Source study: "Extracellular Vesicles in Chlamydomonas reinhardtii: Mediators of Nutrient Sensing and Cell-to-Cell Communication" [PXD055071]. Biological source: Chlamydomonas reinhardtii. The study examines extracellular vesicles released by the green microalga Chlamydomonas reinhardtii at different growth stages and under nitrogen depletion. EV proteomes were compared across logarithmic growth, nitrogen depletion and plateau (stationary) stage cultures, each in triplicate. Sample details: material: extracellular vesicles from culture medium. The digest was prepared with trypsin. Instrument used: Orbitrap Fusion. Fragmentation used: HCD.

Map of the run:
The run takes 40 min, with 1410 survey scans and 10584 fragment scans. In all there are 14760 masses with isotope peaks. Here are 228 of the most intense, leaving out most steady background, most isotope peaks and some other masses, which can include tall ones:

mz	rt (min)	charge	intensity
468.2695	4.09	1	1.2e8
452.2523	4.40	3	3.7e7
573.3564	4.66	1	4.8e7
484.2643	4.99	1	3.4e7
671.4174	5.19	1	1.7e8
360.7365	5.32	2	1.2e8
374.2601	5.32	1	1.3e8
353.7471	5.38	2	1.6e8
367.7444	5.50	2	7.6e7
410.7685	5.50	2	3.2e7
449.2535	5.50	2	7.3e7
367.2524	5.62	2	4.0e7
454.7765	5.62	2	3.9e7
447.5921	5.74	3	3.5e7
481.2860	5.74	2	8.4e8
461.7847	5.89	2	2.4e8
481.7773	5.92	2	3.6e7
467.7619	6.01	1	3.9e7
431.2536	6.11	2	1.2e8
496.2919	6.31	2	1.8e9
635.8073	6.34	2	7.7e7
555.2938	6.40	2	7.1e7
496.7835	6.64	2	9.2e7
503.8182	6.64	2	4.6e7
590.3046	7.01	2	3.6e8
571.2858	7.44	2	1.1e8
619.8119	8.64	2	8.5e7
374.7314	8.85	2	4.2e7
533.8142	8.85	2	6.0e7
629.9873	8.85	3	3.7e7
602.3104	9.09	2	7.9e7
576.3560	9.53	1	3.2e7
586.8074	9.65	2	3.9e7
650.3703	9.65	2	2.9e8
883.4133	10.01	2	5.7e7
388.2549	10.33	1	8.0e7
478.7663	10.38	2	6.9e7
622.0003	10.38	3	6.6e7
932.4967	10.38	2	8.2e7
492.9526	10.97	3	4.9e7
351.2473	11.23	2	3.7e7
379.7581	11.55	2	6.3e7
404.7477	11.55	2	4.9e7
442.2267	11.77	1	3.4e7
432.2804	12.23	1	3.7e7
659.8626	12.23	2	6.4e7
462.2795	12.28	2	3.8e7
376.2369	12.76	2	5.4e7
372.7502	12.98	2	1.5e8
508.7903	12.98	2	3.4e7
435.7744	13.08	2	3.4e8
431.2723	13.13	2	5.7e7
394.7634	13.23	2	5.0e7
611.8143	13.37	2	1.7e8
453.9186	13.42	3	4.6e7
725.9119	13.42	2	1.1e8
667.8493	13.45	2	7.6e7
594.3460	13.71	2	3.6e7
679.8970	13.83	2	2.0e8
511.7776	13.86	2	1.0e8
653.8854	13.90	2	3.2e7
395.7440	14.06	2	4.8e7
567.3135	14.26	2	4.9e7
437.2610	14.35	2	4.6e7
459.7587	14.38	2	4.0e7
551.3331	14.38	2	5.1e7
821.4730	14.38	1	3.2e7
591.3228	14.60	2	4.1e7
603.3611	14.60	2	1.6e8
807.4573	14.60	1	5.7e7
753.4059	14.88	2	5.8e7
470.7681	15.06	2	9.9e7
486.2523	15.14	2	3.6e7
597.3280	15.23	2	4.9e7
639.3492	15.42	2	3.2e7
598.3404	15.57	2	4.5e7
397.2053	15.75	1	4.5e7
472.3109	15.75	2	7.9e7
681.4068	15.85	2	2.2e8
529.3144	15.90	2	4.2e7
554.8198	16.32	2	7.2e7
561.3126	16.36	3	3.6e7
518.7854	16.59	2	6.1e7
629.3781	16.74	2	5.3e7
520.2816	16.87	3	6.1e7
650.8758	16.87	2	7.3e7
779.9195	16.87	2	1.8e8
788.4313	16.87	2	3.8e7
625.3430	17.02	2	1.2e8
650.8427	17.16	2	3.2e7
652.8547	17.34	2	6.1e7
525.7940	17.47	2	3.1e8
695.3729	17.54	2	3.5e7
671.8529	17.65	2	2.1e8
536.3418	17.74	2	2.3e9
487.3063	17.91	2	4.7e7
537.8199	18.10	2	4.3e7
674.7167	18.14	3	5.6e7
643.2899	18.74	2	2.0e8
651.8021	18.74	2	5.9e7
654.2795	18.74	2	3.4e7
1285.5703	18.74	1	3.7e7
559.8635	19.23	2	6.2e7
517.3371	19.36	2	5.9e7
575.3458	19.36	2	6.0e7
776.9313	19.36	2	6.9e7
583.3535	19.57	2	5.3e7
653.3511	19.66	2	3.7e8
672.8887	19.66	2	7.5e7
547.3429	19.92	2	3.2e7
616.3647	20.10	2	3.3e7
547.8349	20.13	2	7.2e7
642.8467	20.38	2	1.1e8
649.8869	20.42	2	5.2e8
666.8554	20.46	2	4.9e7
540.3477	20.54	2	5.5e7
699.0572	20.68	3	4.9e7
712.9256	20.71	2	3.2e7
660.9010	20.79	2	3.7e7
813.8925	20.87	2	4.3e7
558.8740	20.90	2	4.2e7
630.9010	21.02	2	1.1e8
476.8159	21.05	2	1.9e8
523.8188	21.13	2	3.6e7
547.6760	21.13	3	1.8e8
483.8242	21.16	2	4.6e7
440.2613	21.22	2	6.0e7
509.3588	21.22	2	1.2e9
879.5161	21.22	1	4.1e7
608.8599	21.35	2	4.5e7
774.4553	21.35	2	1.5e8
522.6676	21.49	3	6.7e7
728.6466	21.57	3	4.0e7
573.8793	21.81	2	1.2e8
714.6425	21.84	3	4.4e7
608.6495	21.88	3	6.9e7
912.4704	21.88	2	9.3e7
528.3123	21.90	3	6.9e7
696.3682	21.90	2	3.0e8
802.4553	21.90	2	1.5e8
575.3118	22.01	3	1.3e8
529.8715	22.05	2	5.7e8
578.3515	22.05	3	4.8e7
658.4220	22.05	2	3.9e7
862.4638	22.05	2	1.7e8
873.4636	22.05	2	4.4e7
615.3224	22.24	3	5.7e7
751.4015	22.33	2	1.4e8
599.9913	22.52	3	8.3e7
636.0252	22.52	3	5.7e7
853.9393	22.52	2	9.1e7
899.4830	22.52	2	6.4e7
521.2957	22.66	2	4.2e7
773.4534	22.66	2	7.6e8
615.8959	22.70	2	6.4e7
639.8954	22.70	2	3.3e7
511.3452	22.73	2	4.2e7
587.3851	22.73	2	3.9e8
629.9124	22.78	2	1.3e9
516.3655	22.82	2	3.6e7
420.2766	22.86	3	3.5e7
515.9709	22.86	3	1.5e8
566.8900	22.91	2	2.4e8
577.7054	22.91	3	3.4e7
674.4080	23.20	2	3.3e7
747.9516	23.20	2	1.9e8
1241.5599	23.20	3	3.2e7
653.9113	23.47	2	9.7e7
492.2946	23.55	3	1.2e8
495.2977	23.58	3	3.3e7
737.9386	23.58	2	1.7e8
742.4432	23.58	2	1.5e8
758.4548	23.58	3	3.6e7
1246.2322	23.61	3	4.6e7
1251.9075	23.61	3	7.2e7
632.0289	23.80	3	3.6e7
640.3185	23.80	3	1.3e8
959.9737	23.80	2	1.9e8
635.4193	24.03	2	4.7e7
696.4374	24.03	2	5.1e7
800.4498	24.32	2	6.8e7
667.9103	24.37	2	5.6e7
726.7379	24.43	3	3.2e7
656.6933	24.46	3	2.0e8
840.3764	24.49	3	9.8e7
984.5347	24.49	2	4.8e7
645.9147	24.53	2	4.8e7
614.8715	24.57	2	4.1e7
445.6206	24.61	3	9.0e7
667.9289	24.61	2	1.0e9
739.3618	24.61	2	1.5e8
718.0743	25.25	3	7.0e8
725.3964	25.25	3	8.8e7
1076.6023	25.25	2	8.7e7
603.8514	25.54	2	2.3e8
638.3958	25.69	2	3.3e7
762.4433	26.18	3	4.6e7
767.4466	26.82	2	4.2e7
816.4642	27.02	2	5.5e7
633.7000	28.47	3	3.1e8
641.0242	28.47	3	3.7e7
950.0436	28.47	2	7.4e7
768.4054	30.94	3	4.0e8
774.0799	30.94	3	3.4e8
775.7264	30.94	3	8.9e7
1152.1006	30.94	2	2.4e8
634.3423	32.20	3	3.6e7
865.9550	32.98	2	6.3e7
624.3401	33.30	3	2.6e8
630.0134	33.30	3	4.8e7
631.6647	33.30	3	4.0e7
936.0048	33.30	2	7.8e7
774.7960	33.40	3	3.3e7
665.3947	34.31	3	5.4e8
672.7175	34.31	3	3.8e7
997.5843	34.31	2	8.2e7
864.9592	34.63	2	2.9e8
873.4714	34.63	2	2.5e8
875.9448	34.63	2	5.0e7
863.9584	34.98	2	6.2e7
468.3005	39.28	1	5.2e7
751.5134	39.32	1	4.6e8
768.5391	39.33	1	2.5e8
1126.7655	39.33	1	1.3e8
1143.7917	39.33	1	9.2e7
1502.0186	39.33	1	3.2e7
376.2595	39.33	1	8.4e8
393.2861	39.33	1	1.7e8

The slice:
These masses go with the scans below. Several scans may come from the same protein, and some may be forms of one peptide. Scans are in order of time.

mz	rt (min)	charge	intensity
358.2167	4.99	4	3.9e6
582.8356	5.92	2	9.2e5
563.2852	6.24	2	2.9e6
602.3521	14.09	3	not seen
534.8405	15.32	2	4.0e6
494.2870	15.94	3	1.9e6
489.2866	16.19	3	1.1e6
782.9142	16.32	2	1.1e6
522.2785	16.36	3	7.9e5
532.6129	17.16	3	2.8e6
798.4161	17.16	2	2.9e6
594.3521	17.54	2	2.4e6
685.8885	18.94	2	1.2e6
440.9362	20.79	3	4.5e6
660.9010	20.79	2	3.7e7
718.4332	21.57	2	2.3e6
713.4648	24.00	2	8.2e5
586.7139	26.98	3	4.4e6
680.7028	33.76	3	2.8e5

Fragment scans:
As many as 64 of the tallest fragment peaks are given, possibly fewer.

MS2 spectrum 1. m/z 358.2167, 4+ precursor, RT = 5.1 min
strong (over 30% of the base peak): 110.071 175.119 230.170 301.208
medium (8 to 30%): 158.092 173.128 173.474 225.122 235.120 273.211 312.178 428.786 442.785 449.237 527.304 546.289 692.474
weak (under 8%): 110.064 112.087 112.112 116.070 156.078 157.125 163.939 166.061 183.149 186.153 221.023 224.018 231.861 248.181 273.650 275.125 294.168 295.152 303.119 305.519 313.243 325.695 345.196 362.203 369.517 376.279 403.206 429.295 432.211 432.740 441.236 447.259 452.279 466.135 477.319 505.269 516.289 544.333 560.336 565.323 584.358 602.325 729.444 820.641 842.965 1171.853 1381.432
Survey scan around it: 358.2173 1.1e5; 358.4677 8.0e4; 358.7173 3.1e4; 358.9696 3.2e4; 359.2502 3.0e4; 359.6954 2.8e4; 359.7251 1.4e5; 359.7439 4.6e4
Interpreted peaks: 175.119 y1, 312.178 y2, 449.237 y3, 225.122 y3++, 546.289 y4, 273.650 y4++, 452.279 y5++, 565.323 y7++, 301.208 b1, 527.304 b3, 442.785 b4++, 158.092 y1-NH3, 294.168 y2-H2O, 295.152 y2-NH3, 432.211 y3-NH3, 273.211 a1, 235.120 int(PH), 275.125 int(HH), 584.358 int(PEK[TMT6plex]), 110.071 H immonium, 112.087 R-NH3 immonium, 230.170 intact tag
Putative peptide: [TMT6plex]-APEK[TMT6plex]PHHR
Confidence in the match: very strong
Not ruled out: n/a
Protein: Endoglucanase (CHLRE_17g730550v5, A0A2K3CQY0)

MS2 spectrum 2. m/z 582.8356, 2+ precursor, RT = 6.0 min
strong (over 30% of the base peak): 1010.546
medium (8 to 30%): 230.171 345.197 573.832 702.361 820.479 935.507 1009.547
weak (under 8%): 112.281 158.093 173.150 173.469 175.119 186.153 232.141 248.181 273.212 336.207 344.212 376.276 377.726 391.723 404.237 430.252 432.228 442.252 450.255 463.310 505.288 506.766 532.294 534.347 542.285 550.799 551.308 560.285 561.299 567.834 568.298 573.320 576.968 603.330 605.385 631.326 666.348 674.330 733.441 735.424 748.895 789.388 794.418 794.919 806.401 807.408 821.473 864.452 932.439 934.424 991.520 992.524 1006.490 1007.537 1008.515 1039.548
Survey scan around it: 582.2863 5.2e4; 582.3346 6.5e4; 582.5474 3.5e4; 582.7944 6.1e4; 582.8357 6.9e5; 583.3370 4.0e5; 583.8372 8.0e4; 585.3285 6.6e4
Interpreted peaks: 376.276 y1, 463.310 y2, 534.347 y3, 605.385 y4, 733.441 y5, 820.479 y6, 345.197 b1, 432.228 b2, 560.285 b3, 631.326 b4, 702.361 b5, 789.388 b6, 542.285 b3-H2O, 404.237 a2, 532.294 a3, 603.330 a4, 573.832 p-H2O++, 230.171 intact tag
Putative peptide: [TMT6plex]-DSQAASK[TMT6plex]
Confidence in the match: very strong
Not ruled out: n/a
Protein: ribose-5-phosphate isomerase (CHLRE_03g187450v5, A8IRQ1)

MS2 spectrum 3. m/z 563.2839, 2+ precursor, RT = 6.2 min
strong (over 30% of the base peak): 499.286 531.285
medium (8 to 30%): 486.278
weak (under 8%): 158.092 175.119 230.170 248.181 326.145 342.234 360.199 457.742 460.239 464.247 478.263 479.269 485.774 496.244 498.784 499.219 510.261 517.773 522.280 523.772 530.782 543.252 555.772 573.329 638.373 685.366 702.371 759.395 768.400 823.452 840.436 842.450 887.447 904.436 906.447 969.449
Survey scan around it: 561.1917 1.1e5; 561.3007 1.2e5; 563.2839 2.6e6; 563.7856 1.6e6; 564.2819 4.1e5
Interpreted peaks: 175.119 y1, 360.199 y3, 158.092 y1-NH3, 685.366 y6-CH4SO, 573.329 b3-CH4SO, 702.371 b4-CH4SO, 759.395 b5-CH4SO, 887.447 b6-CH4SO, 496.244 a2, 531.285 p-CH4SO++, 230.170 intact tag
Putative peptide: [TMT6plex]-M[Oxidation]M[Oxidation]LEGQR
Confidence in the match: strong
Not ruled out: n/a
Protein: Uncharacterized protein (CHLRE_06g282200v5, A0A2K3DPR9)

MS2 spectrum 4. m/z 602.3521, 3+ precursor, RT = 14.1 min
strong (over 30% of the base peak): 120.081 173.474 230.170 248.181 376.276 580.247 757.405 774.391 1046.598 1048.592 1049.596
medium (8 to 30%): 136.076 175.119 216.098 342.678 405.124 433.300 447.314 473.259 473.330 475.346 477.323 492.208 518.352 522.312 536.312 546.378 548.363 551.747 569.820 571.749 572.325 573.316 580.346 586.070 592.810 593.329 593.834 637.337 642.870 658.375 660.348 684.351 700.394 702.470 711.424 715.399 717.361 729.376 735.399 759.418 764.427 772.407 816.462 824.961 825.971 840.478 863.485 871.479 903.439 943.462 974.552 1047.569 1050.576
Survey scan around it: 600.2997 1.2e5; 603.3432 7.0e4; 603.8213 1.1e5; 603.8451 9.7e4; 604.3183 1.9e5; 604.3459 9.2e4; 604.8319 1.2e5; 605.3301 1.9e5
Interpreted peaks: -
Putative peptide: no confident match

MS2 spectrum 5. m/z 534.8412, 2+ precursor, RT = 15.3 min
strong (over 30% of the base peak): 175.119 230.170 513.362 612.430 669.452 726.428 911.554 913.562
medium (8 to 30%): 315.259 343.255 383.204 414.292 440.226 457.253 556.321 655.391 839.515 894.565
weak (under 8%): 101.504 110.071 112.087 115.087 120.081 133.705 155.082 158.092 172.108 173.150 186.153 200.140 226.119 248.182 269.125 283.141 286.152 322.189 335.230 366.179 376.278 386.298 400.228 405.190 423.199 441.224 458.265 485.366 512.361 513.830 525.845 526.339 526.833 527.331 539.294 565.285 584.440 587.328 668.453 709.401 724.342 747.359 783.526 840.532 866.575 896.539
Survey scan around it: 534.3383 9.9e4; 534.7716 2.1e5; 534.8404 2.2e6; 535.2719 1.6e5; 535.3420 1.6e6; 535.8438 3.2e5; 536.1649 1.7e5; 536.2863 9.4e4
Interpreted peaks: 175.119 y1, 400.228 y3, 457.253 y4, 556.321 y5, 655.391 y6, 726.428 y7, 343.255 b1, 414.292 b2, 513.362 b3, 612.430 b4, 669.452 b5, 894.565 b7, 158.092 y1-NH3, 286.152 y2-NH3, 383.204 y3-NH3, 440.226 y4-NH3, 539.294 y5-NH3, 709.401 y7-NH3, 315.259 a1, 386.298 a2, 485.366 a3, 155.082 int(GP), 226.119 int(PQ), 283.141 int(GPQ), 112.087 R-NH3 immonium, 230.170 intact tag
Putative peptide: [TMT6plex]-IAVVGPQR
Confidence in the match: very strong
Not ruled out: n/a
Protein: Intraflagellar transport protein 22 (FAP9, A8HME3)

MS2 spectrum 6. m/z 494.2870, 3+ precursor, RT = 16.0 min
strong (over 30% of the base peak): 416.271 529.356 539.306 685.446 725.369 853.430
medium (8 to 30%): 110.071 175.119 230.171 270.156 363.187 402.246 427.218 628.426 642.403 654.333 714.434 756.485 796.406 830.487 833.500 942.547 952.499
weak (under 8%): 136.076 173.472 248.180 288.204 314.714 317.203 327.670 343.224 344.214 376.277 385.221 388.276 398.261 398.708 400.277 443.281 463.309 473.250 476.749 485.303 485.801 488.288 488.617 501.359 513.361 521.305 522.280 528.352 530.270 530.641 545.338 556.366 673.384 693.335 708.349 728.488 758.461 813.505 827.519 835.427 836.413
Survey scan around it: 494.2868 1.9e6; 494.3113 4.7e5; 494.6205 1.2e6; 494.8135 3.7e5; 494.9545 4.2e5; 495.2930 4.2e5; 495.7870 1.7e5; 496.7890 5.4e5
Interpreted peaks: 175.119 y1, 288.204 y2, 402.246 y3, 539.306 y4, 270.156 y4++, 654.333 y5, 327.670 y5++, 725.369 y6, 363.187 y6++, 796.406 y7, 398.708 y7++, 853.430 y8, 427.218 y8++, 952.499 y9, 476.749 y9++, 317.203 b1, 416.271 b2, 529.356 b3, 628.426 b4, 685.446 b5, 756.485 b6, 827.519 b7, 942.547 b8, 385.221 y3-NH3, 522.280 y4-NH3, 708.349 y6-NH3, 398.261 b2-H2O, 388.276 a2, 501.359 a3, 728.488 a6, 488.288 p-H2O+++, 110.071 H immonium, 230.171 intact tag
Putative peptide: [TMT6plex]-SVLVGAADHNLR
Confidence in the match: very strong
Not ruled out: n/a
Protein: Pre-mRNA-processing factor 19 (CHLRE_02g073650v5, A8I9S6)

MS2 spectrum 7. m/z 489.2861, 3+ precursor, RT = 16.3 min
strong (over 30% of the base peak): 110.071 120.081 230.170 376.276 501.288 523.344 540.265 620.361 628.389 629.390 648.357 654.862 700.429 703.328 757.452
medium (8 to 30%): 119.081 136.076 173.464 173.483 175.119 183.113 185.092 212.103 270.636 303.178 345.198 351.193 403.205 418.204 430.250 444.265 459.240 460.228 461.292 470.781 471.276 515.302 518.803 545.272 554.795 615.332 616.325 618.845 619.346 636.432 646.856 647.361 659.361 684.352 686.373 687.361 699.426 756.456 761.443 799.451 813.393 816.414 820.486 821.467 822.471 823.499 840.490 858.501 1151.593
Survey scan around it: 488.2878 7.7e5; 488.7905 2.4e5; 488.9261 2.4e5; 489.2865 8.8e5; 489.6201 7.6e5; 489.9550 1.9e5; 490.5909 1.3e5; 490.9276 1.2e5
Interpreted peaks: 376.276 y1, 523.344 y2, 636.432 y3, 461.292 y5++, 518.803 y6++, 430.250 b2, 545.272 b3, 351.193 b4++, 684.352 b4-NH3, 813.393 b5-NH3, 120.081 F immonium, 230.170 intact tag
Putative peptide: [TMT6plex]-AEDRELFK[TMT6plex]
Confidence in the match: very strong
Not ruled out: n/a
Protein: Carbamoyl phosphate synthase arginine-specific large chain, chloroplastic (CHLRE_08g358580v5, A0A2K3DGA4)

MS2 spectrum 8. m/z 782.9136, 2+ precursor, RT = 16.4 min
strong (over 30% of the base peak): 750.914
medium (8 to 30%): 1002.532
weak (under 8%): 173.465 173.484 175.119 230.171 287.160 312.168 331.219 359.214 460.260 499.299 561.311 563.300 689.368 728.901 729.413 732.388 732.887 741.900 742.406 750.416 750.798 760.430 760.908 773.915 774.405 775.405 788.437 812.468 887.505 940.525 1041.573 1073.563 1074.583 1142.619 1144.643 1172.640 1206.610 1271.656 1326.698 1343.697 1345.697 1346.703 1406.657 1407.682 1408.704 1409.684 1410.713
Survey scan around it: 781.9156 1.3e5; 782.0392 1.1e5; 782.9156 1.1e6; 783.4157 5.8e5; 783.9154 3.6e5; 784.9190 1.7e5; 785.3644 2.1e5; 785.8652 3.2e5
Interpreted peaks: 175.119 y1, 563.300 y5, 1206.610 y11, 359.214 b1, 460.260 b2, 561.311 b3, 689.368 b4, 788.437 b5, 887.505 b6, 1002.532 b7, 1073.563 b8, 1172.640 b9, 499.299 y5-CH4SO, 812.468 y8-CH4SO, 940.525 y9-CH4SO, 1041.573 y10-CH4SO, 1142.619 y11-CH4SO, 331.219 a1, 1144.643 a9, 750.914 p-CH4SO++, 773.915 p-H2O++, 774.405 p-NH3++, 230.171 intact tag
Putative peptide: [TMT6plex]-ETTQVVDAVM[Oxidation]AR
Confidence in the match: very strong
Not ruled out: n/a
Protein: Phospholipid scramblase (CHLRE_03g186350v5, A0A2K3DY16)

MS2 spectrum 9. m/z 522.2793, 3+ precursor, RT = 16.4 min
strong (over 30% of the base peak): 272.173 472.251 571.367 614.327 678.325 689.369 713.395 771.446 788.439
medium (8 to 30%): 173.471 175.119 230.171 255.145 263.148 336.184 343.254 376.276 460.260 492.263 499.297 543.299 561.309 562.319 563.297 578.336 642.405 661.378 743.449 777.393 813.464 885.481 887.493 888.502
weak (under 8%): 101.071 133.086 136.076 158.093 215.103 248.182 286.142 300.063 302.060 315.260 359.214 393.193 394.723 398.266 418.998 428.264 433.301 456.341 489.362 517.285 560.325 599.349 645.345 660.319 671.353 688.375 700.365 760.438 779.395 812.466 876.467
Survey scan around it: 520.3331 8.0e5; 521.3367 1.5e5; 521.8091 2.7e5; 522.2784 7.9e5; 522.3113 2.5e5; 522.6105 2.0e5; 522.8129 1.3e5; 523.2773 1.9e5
The same neutral mass as scan 8, in a different charge state and at about the same time. Recurring here: that scan's b1, b2, b3, b4, b5, y1 and y5.
Interpreted peaks: 175.119 y1, 393.193 y3, 492.263 y4, 563.297 y5, 678.325 y6, 777.393 y7, 876.467 y8, 359.214 b1, 460.260 b2, 561.309 b3, 689.369 b4, 788.439 b5, 158.093 y1-NH3, 428.264 y4-CH4SO, 499.297 y5-CH4SO, 614.327 y6-CH4SO, 660.319 y6-H2O, 713.395 y7-CH4SO, 812.466 y8-CH4SO, 543.299 b3-H2O, 671.353 b4-H2O, 661.378 a4, 760.438 a5, 286.142 int(VDA), 101.071 Q immonium, 230.171 intact tag
Putative peptide: [TMT6plex]-ETTQVVDAVM[Oxidation]AR
Confidence in the match: very strong
Not ruled out: n/a
Protein: Phospholipid scramblase (CHLRE_03g186350v5, A0A2K3DY16)
Likely interfering peptide: [TMT6plex]-LLDAEPR/2 at m/z 521.81, with 272.173 y2, 456.341 b2, 472.251 y4, 571.367 b3, 642.405 b4, 700.365 y6, 771.446 b5

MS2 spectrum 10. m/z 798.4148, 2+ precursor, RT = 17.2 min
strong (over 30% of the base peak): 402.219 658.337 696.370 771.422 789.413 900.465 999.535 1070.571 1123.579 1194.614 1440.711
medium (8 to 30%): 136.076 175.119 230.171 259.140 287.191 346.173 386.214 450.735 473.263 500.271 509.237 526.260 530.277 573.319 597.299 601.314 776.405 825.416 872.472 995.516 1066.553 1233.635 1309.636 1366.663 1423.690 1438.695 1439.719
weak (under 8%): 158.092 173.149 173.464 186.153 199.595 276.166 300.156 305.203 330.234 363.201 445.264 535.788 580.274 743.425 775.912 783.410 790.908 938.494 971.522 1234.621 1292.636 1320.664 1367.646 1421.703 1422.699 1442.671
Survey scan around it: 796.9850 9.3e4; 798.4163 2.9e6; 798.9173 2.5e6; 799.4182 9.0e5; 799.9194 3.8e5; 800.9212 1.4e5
Interpreted peaks: 175.119 y1, 276.166 y2, 363.201 y3, 526.260 y4, 597.299 y5, 696.370 y6, 825.416 y7, 938.494 y8, 995.516 y9, 1066.553 y10, 1123.579 y11, 1194.614 y12, 1309.636 y13, 287.191 b1, 402.219 b2, 530.277 b4, 601.314 b5, 658.337 b6, 771.422 b7, 900.465 b8, 999.535 b9, 1070.571 b10, 1233.635 b11, 1320.664 b12, 1421.703 b13, 158.092 y1-NH3, 259.140 y2-NH3, 346.173 y3-NH3, 509.237 y4-NH3, 580.274 y5-NH3, 445.264 a3, 573.319 a5, 743.425 a7, 872.472 a8, 789.413 p-H2O++, 300.156 int(GLE), 136.076 Y immonium, 230.171 intact tag, 1422.699 b13 M+1
Putative peptide: [TMT6plex]-GDAGAGLEVAYSTR
Confidence in the match: very strong
Not ruled out: n/a
Protein: Endoglucanase (CHLRE_17g730550v5, A0A2K3CQY0)

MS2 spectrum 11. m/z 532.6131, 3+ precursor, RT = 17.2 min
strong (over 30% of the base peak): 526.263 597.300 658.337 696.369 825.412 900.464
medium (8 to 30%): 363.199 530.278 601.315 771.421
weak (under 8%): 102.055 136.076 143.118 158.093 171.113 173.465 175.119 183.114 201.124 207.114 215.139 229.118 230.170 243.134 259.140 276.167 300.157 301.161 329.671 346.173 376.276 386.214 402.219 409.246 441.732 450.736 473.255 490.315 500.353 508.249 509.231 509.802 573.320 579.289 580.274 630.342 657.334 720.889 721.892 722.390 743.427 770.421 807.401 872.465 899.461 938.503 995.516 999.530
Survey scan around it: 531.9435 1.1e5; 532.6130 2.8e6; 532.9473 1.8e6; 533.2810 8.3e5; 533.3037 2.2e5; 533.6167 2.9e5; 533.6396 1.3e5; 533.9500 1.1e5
Same neutral mass as scan 10, at another charge and at about the same time. The peaks in common include scan 10's y2, y3, y4, y5, y6, y7, y8 and y9.
Interpreted peaks: 175.119 y1, 276.167 y2, 363.199 y3, 526.263 y4, 597.300 y5, 696.369 y6, 825.412 y7, 938.503 y8, 995.516 y9, 402.219 b2, 473.255 b3, 530.278 b4, 601.315 b5, 658.337 b6, 771.421 b7, 900.464 b8, 999.530 b9, 158.093 y1-NH3, 259.140 y2-NH3, 346.173 y3-NH3, 508.249 y4-H2O, 509.231 y4-NH3, 579.289 y5-H2O, 580.274 y5-NH3, 807.401 y7-H2O, 573.320 a5, 630.342 a6, 743.427 a7, 872.465 a8, 143.118 int(GL-CO), 171.113 int(GL), 201.124 int(EV-CO), 215.139 int(LE-CO), 229.118 int(EV), 243.134 int(LE), 300.157 int(GLE), 102.055 E immonium, 136.076 Y immonium, 230.170 intact tag
Putative peptide: [TMT6plex]-GDAGAGLEVAYSTR
Confidence in the match: very strong
Not ruled out: n/a
Protein: Endoglucanase (CHLRE_17g730550v5, A0A2K3CQY0)

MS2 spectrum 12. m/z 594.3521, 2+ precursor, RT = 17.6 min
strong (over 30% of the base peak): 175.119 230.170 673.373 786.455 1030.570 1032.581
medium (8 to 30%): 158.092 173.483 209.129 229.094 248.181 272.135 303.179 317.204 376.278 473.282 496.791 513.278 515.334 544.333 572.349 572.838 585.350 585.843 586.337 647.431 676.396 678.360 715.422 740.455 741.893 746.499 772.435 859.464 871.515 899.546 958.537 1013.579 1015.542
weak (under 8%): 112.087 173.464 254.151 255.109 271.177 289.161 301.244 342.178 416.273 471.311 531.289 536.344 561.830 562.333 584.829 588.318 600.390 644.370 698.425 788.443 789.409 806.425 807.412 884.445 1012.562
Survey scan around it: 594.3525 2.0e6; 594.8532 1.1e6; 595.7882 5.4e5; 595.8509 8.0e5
Interpreted peaks: 175.119 y1, 289.161 y2, 515.334 y4, 644.370 y5, 772.435 y6, 871.515 y7, 317.204 b1, 416.273 b2, 544.333 b3, 673.373 b4, 786.455 b5, 899.546 b6, 1013.579 b7, 158.092 y1-NH3, 272.135 y2-NH3, 585.350 p-H2O++, 585.843 p-NH3++, 112.087 R-NH3 immonium, 230.170 intact tag
Putative peptide: [TMT6plex]-SVQELINR
Confidence in the match: very strong
Not ruled out: n/a
Protein: Intraflagellar transport protein 122 homolog (IFT122, H9CTG6)

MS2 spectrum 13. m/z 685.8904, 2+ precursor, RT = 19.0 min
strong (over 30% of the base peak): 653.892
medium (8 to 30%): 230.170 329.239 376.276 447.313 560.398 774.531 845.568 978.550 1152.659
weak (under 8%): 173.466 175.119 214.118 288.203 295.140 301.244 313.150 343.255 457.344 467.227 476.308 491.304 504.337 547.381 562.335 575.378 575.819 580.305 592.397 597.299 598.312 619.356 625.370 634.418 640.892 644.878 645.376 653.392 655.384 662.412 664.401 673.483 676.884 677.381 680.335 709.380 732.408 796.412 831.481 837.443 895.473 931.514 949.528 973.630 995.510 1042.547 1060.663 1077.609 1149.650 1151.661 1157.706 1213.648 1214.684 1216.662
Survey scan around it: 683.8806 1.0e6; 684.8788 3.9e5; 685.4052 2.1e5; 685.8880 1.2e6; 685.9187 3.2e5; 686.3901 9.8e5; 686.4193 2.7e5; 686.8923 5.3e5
Interpreted peaks: 376.276 y1, 491.304 y2, 562.335 y3, 709.380 y4, 796.412 y5, 895.473 y6, 1042.547 y7, 329.239 b1, 476.308 b2, 575.378 b3, 662.412 b4, 995.510 b7, 645.376 y4-CH4SO, 732.408 y5-CH4SO, 831.481 y6-CH4SO, 978.550 y7-CH4SO, 931.514 b7-CH4SO, 301.244 a1, 547.381 a3, 634.418 a4, 653.892 p-CH4SO++, 676.884 p-H2O++, 677.381 p-NH3++, 230.170 intact tag
Putative peptide: [TMT6plex]-VFVSM[Oxidation]ADK[TMT6plex]
Confidence in the match: very strong
Not ruled out: n/a
Protein: Carbamoyl phosphate synthase arginine-specific large chain, chloroplastic (CHLRE_08g358580v5, A0A2K3DGA4)

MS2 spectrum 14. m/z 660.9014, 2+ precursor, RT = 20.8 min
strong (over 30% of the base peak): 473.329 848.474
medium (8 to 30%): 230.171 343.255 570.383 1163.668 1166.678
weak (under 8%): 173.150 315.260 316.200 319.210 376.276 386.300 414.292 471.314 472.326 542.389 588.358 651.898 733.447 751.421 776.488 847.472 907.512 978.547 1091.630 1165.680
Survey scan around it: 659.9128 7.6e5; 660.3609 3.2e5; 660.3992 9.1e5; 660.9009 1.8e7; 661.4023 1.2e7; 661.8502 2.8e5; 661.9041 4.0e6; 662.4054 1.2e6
Interpreted peaks: 376.276 y1, 473.329 y2, 588.358 y3, 751.421 y4, 907.512 y6, 978.547 y7, 343.255 b1, 414.292 b2, 471.314 b3, 570.383 b4, 733.447 b5, 848.474 b6, 315.260 a1, 386.300 a2, 542.389 a4, 651.898 p-H2O++, 230.171 intact tag
Putative peptide: [TMT6plex]-LAGVYDPK[TMT6plex]
Confidence in the match: very strong
Not ruled out: n/a
Protein: malate dehydrogenase (MDH2, P93106)

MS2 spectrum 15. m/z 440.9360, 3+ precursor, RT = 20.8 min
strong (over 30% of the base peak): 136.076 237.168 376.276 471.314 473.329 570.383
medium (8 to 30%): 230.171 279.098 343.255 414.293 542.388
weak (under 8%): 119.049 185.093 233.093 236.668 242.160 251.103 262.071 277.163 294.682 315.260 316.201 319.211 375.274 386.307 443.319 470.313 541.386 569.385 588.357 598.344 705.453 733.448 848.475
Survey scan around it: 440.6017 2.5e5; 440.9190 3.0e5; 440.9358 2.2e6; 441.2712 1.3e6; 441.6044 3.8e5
Same neutral mass as scan 14, in a different charge state and at about the same time. The peaks in common include scan 14's b2, b3, b4, b5, b6, y1, y2 and y3.
Interpreted peaks: 376.276 y1, 473.329 y2, 237.168 y2++, 588.357 y3, 294.682 y3++, 343.255 b1, 414.293 b2, 471.314 b3, 570.383 b4, 733.448 b5, 848.475 b6, 315.260 a1, 443.319 a3, 542.388 a4, 705.453 a5, 251.103 int(YD-CO), 279.098 int(YD), 136.076 Y immonium, 230.171 intact tag
Putative peptide: [TMT6plex]-LAGVYDPK[TMT6plex]
Confidence in the match: very strong
Not ruled out: n/a
Protein: malate dehydrogenase (MDH2, P93106)

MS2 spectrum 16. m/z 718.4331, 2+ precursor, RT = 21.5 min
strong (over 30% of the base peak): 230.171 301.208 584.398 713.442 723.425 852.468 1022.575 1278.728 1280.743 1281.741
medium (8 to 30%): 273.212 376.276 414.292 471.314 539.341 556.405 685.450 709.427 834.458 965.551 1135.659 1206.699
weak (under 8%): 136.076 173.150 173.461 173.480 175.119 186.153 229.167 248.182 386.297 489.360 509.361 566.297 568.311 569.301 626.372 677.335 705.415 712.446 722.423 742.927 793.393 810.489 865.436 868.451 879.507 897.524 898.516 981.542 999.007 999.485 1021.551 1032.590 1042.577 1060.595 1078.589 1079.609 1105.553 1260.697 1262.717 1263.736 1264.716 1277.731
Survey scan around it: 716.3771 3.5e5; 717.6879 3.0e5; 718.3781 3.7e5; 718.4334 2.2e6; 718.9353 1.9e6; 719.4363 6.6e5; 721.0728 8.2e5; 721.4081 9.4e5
Interpreted peaks: 376.276 y1, 539.341 y2, 626.372 y3, 723.425 y4, 852.468 y5, 965.551 y6, 1022.575 y7, 1135.659 y8, 301.208 b1, 414.292 b2, 471.314 b3, 584.398 b4, 713.442 b5, 810.489 b6, 897.524 b7, 1060.595 b8, 705.415 y4-H2O, 834.458 y5-H2O, 1042.577 b8-H2O, 273.212 a1, 386.297 a2, 556.405 a4, 685.450 a5, 1032.590 a8, 709.427 p-H2O++, 136.076 Y immonium, 230.171 intact tag
Putative peptide: [TMT6plex]-ALGIEPSYK[TMT6plex]
Confidence in the match: very strong
Not ruled out: n/a
Protein: Carbamoyl phosphate synthase arginine-specific large chain, chloroplastic (CHLRE_08g358580v5, A0A2K3DGA4)

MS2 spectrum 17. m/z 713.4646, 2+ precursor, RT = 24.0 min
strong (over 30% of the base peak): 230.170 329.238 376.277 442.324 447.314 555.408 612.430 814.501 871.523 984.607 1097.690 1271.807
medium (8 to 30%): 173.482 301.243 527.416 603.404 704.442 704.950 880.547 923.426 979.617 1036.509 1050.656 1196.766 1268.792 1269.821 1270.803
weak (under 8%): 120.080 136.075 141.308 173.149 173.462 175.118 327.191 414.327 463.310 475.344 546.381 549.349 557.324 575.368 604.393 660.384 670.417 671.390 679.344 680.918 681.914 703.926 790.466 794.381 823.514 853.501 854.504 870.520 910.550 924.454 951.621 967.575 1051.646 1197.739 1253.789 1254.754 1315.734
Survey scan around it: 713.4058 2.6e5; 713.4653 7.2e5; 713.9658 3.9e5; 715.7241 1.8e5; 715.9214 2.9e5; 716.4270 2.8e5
Interpreted peaks: 376.277 y1, 447.314 y2, 546.381 y3, 603.404 y4, 814.501 y6, 871.523 y7, 984.607 y8, 1097.690 y9, 549.349 y9++, 329.238 b1, 442.324 b2, 555.408 b3, 612.430 b4, 880.547 b7, 979.617 b8, 1050.656 b9, 854.504 y7-NH3, 967.575 y8-NH3, 301.243 a1, 414.327 a2, 527.416 a3, 951.621 a8, 704.950 p-NH3++, 230.170 intact tag
Putative peptide: [TMT6plex]-VLLGPNGVAK[TMT6plex]
Confidence in the match: very strong
Not ruled out: n/a
Protein: malate dehydrogenase (MDH2, P93106)

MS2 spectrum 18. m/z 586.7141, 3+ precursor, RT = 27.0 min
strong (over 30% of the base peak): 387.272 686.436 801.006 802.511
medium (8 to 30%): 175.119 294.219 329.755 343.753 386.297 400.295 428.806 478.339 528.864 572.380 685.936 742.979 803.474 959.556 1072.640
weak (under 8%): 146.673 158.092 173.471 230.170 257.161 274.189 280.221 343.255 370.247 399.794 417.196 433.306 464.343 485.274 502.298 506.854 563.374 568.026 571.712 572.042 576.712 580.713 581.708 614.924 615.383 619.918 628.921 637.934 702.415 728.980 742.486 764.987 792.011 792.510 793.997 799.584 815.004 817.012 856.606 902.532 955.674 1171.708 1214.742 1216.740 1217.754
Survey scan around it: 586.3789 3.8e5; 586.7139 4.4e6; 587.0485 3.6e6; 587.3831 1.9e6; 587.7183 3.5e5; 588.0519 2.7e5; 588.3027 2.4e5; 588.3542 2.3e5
Interpreted peaks: 175.119 y1, 274.189 y2, 387.272 y3, 502.298 y4, 615.383 y5, 702.415 y6, 902.532 y8, 959.556 y9, 1072.640 y10, 1171.708 y11, 294.219 b1++, 343.753 b2++, 799.584 b3, 400.295 b3++, 856.606 b4, 428.806 b4++, 955.674 b5, 478.339 b5++, 528.864 b6++, 572.380 b7++, 628.921 b8++, 686.436 b9++, 742.979 b10++, 792.510 b11++, 158.092 y1-NH3, 257.161 y2-NH3, 370.247 y3-NH3, 485.274 y4-NH3, 563.374 b7-H2O++, 619.918 b8-H2O++, 580.713 p-H2O+++, 417.196 int(TSLD), 230.170 intact tag
Putative peptide: [TMT6plex]-K[TMT6plex]VIGVTSLDIVR
Confidence in the match: very strong
Not ruled out: n/a
Protein: malate dehydrogenase (MDH2, P93106)

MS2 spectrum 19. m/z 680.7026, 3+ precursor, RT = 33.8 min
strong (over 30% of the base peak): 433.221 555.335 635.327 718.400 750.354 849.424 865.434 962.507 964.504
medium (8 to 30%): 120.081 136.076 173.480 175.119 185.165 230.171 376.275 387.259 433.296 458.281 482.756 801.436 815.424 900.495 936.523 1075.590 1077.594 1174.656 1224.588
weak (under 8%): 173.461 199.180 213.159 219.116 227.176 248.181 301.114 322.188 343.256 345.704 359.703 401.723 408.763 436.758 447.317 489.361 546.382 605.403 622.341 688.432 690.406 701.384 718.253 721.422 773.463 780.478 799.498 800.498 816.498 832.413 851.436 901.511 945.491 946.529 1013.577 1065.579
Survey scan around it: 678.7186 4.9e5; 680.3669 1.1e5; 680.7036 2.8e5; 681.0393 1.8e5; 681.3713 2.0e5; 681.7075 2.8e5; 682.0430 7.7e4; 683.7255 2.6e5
Interpreted peaks: 175.119 y1, 322.188 y2, 635.327 y5, 750.354 y6, 849.424 y7, 962.507 y8, 1075.590 y9, 1174.656 y10, 343.256 b1, 458.281 b2, 555.335 b3, 718.400 b4, 865.434 b5, 964.504 b6, 1077.594 b7, 433.221 y3-NH3, 801.436 b5-CH4SO, 690.406 a4, 185.165 int(VI-CO), 199.180 int(IL-CO), 213.159 int(VI), 227.176 int(IL), 301.114 int(N[Deamidated]GQ), 120.081 F immonium, 136.076 Y immonium, 230.171 intact tag
Putative peptide: [TMT6plex]-IDPYM[Oxidation]VILVN[Deamidated]GQQFR as its M+1 isotope
Confidence in the match: strong
Not ruled out: n/a
Protein: Uncharacterized protein (CHLRE_16g685573v5, A8JBB0)

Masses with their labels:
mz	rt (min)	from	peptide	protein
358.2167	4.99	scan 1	[TMT6plex]-APEK[TMT6plex]PHHR	Endoglucanase (A0A2K3CQY0)
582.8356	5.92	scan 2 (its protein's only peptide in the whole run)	[TMT6plex]-DSQAASK[TMT6plex]	ribose-5-phosphate isomerase (A8IRQ1) (rests on one peptide)
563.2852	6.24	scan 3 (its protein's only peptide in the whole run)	[TMT6plex]-M[Oxidation]M[Oxidation]LEGQR	Uncharacterized protein (A0A2K3DPR9) (rests on one peptide)
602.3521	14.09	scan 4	unknown	-
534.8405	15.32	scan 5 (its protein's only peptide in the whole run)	[TMT6plex]-IAVVGPQR	FAP9 (rests on one peptide)
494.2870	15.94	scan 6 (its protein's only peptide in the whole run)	[TMT6plex]-SVLVGAADHNLR	Pre-mRNA-processing factor 19 (A8I9S6) (rests on one peptide)
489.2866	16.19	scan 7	[TMT6plex]-AEDRELFK[TMT6plex]	Carbamoyl phosphate synthase arginine-specific large chain, chloroplastic (A0A2K3DGA4)
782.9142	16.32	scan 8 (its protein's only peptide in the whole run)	[TMT6plex]-ETTQVVDAVM[Oxidation]AR	Phospholipid scramblase (A0A2K3DY16) (rests on one peptide)
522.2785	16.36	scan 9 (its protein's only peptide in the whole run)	[TMT6plex]-ETTQVVDAVM[Oxidation]AR	Phospholipid scramblase (A0A2K3DY16) (rests on one peptide)
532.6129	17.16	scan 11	[TMT6plex]-GDAGAGLEVAYSTR	Endoglucanase (A0A2K3CQY0)
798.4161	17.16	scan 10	[TMT6plex]-GDAGAGLEVAYSTR	Endoglucanase (A0A2K3CQY0)
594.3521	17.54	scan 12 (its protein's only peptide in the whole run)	[TMT6plex]-SVQELINR	IFT122 (rests on one peptide)
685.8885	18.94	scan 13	[TMT6plex]-VFVSM[Oxidation]ADK[TMT6plex]	Carbamoyl phosphate synthase arginine-specific large chain, chloroplastic (A0A2K3DGA4)
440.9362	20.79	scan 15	[TMT6plex]-LAGVYDPK[TMT6plex]	MDH2
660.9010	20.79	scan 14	[TMT6plex]-LAGVYDPK[TMT6plex]	MDH2
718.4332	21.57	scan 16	[TMT6plex]-ALGIEPSYK[TMT6plex]	Carbamoyl phosphate synthase arginine-specific large chain, chloroplastic (A0A2K3DGA4)
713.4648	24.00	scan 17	[TMT6plex]-VLLGPNGVAK[TMT6plex]	MDH2
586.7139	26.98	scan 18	[TMT6plex]-K[TMT6plex]VIGVTSLDIVR	MDH2
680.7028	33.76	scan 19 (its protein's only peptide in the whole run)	[TMT6plex]-IDPYM[Oxidation]VILVN[Deamidated]GQQFR as its M+1 isotope	Uncharacterized protein (A8JBB0) (rests on one peptide)

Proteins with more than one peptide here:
- Scans 1, 10 and 11: 2 peptides of Endoglucanase (CHLRE_17g730550v5, A0A2K3CQY0). These scans cover residues 393-406 and 442-449 of its 814 residues.
- Scans 7, 13 and 16: 3 peptides of Carbamoyl phosphate synthase arginine-specific large chain, chloroplastic (CHLRE_08g358580v5, A0A2K3DGA4). These scans cover residues 206-213, 598-606 and 1037-1044 of its 1177 residues.
- Scans 14, 15, 17 and 18: 3 peptides of malate dehydrogenase (MDH2, P93106). These scans cover residues 169-188 and 305-314 of its 355 residues.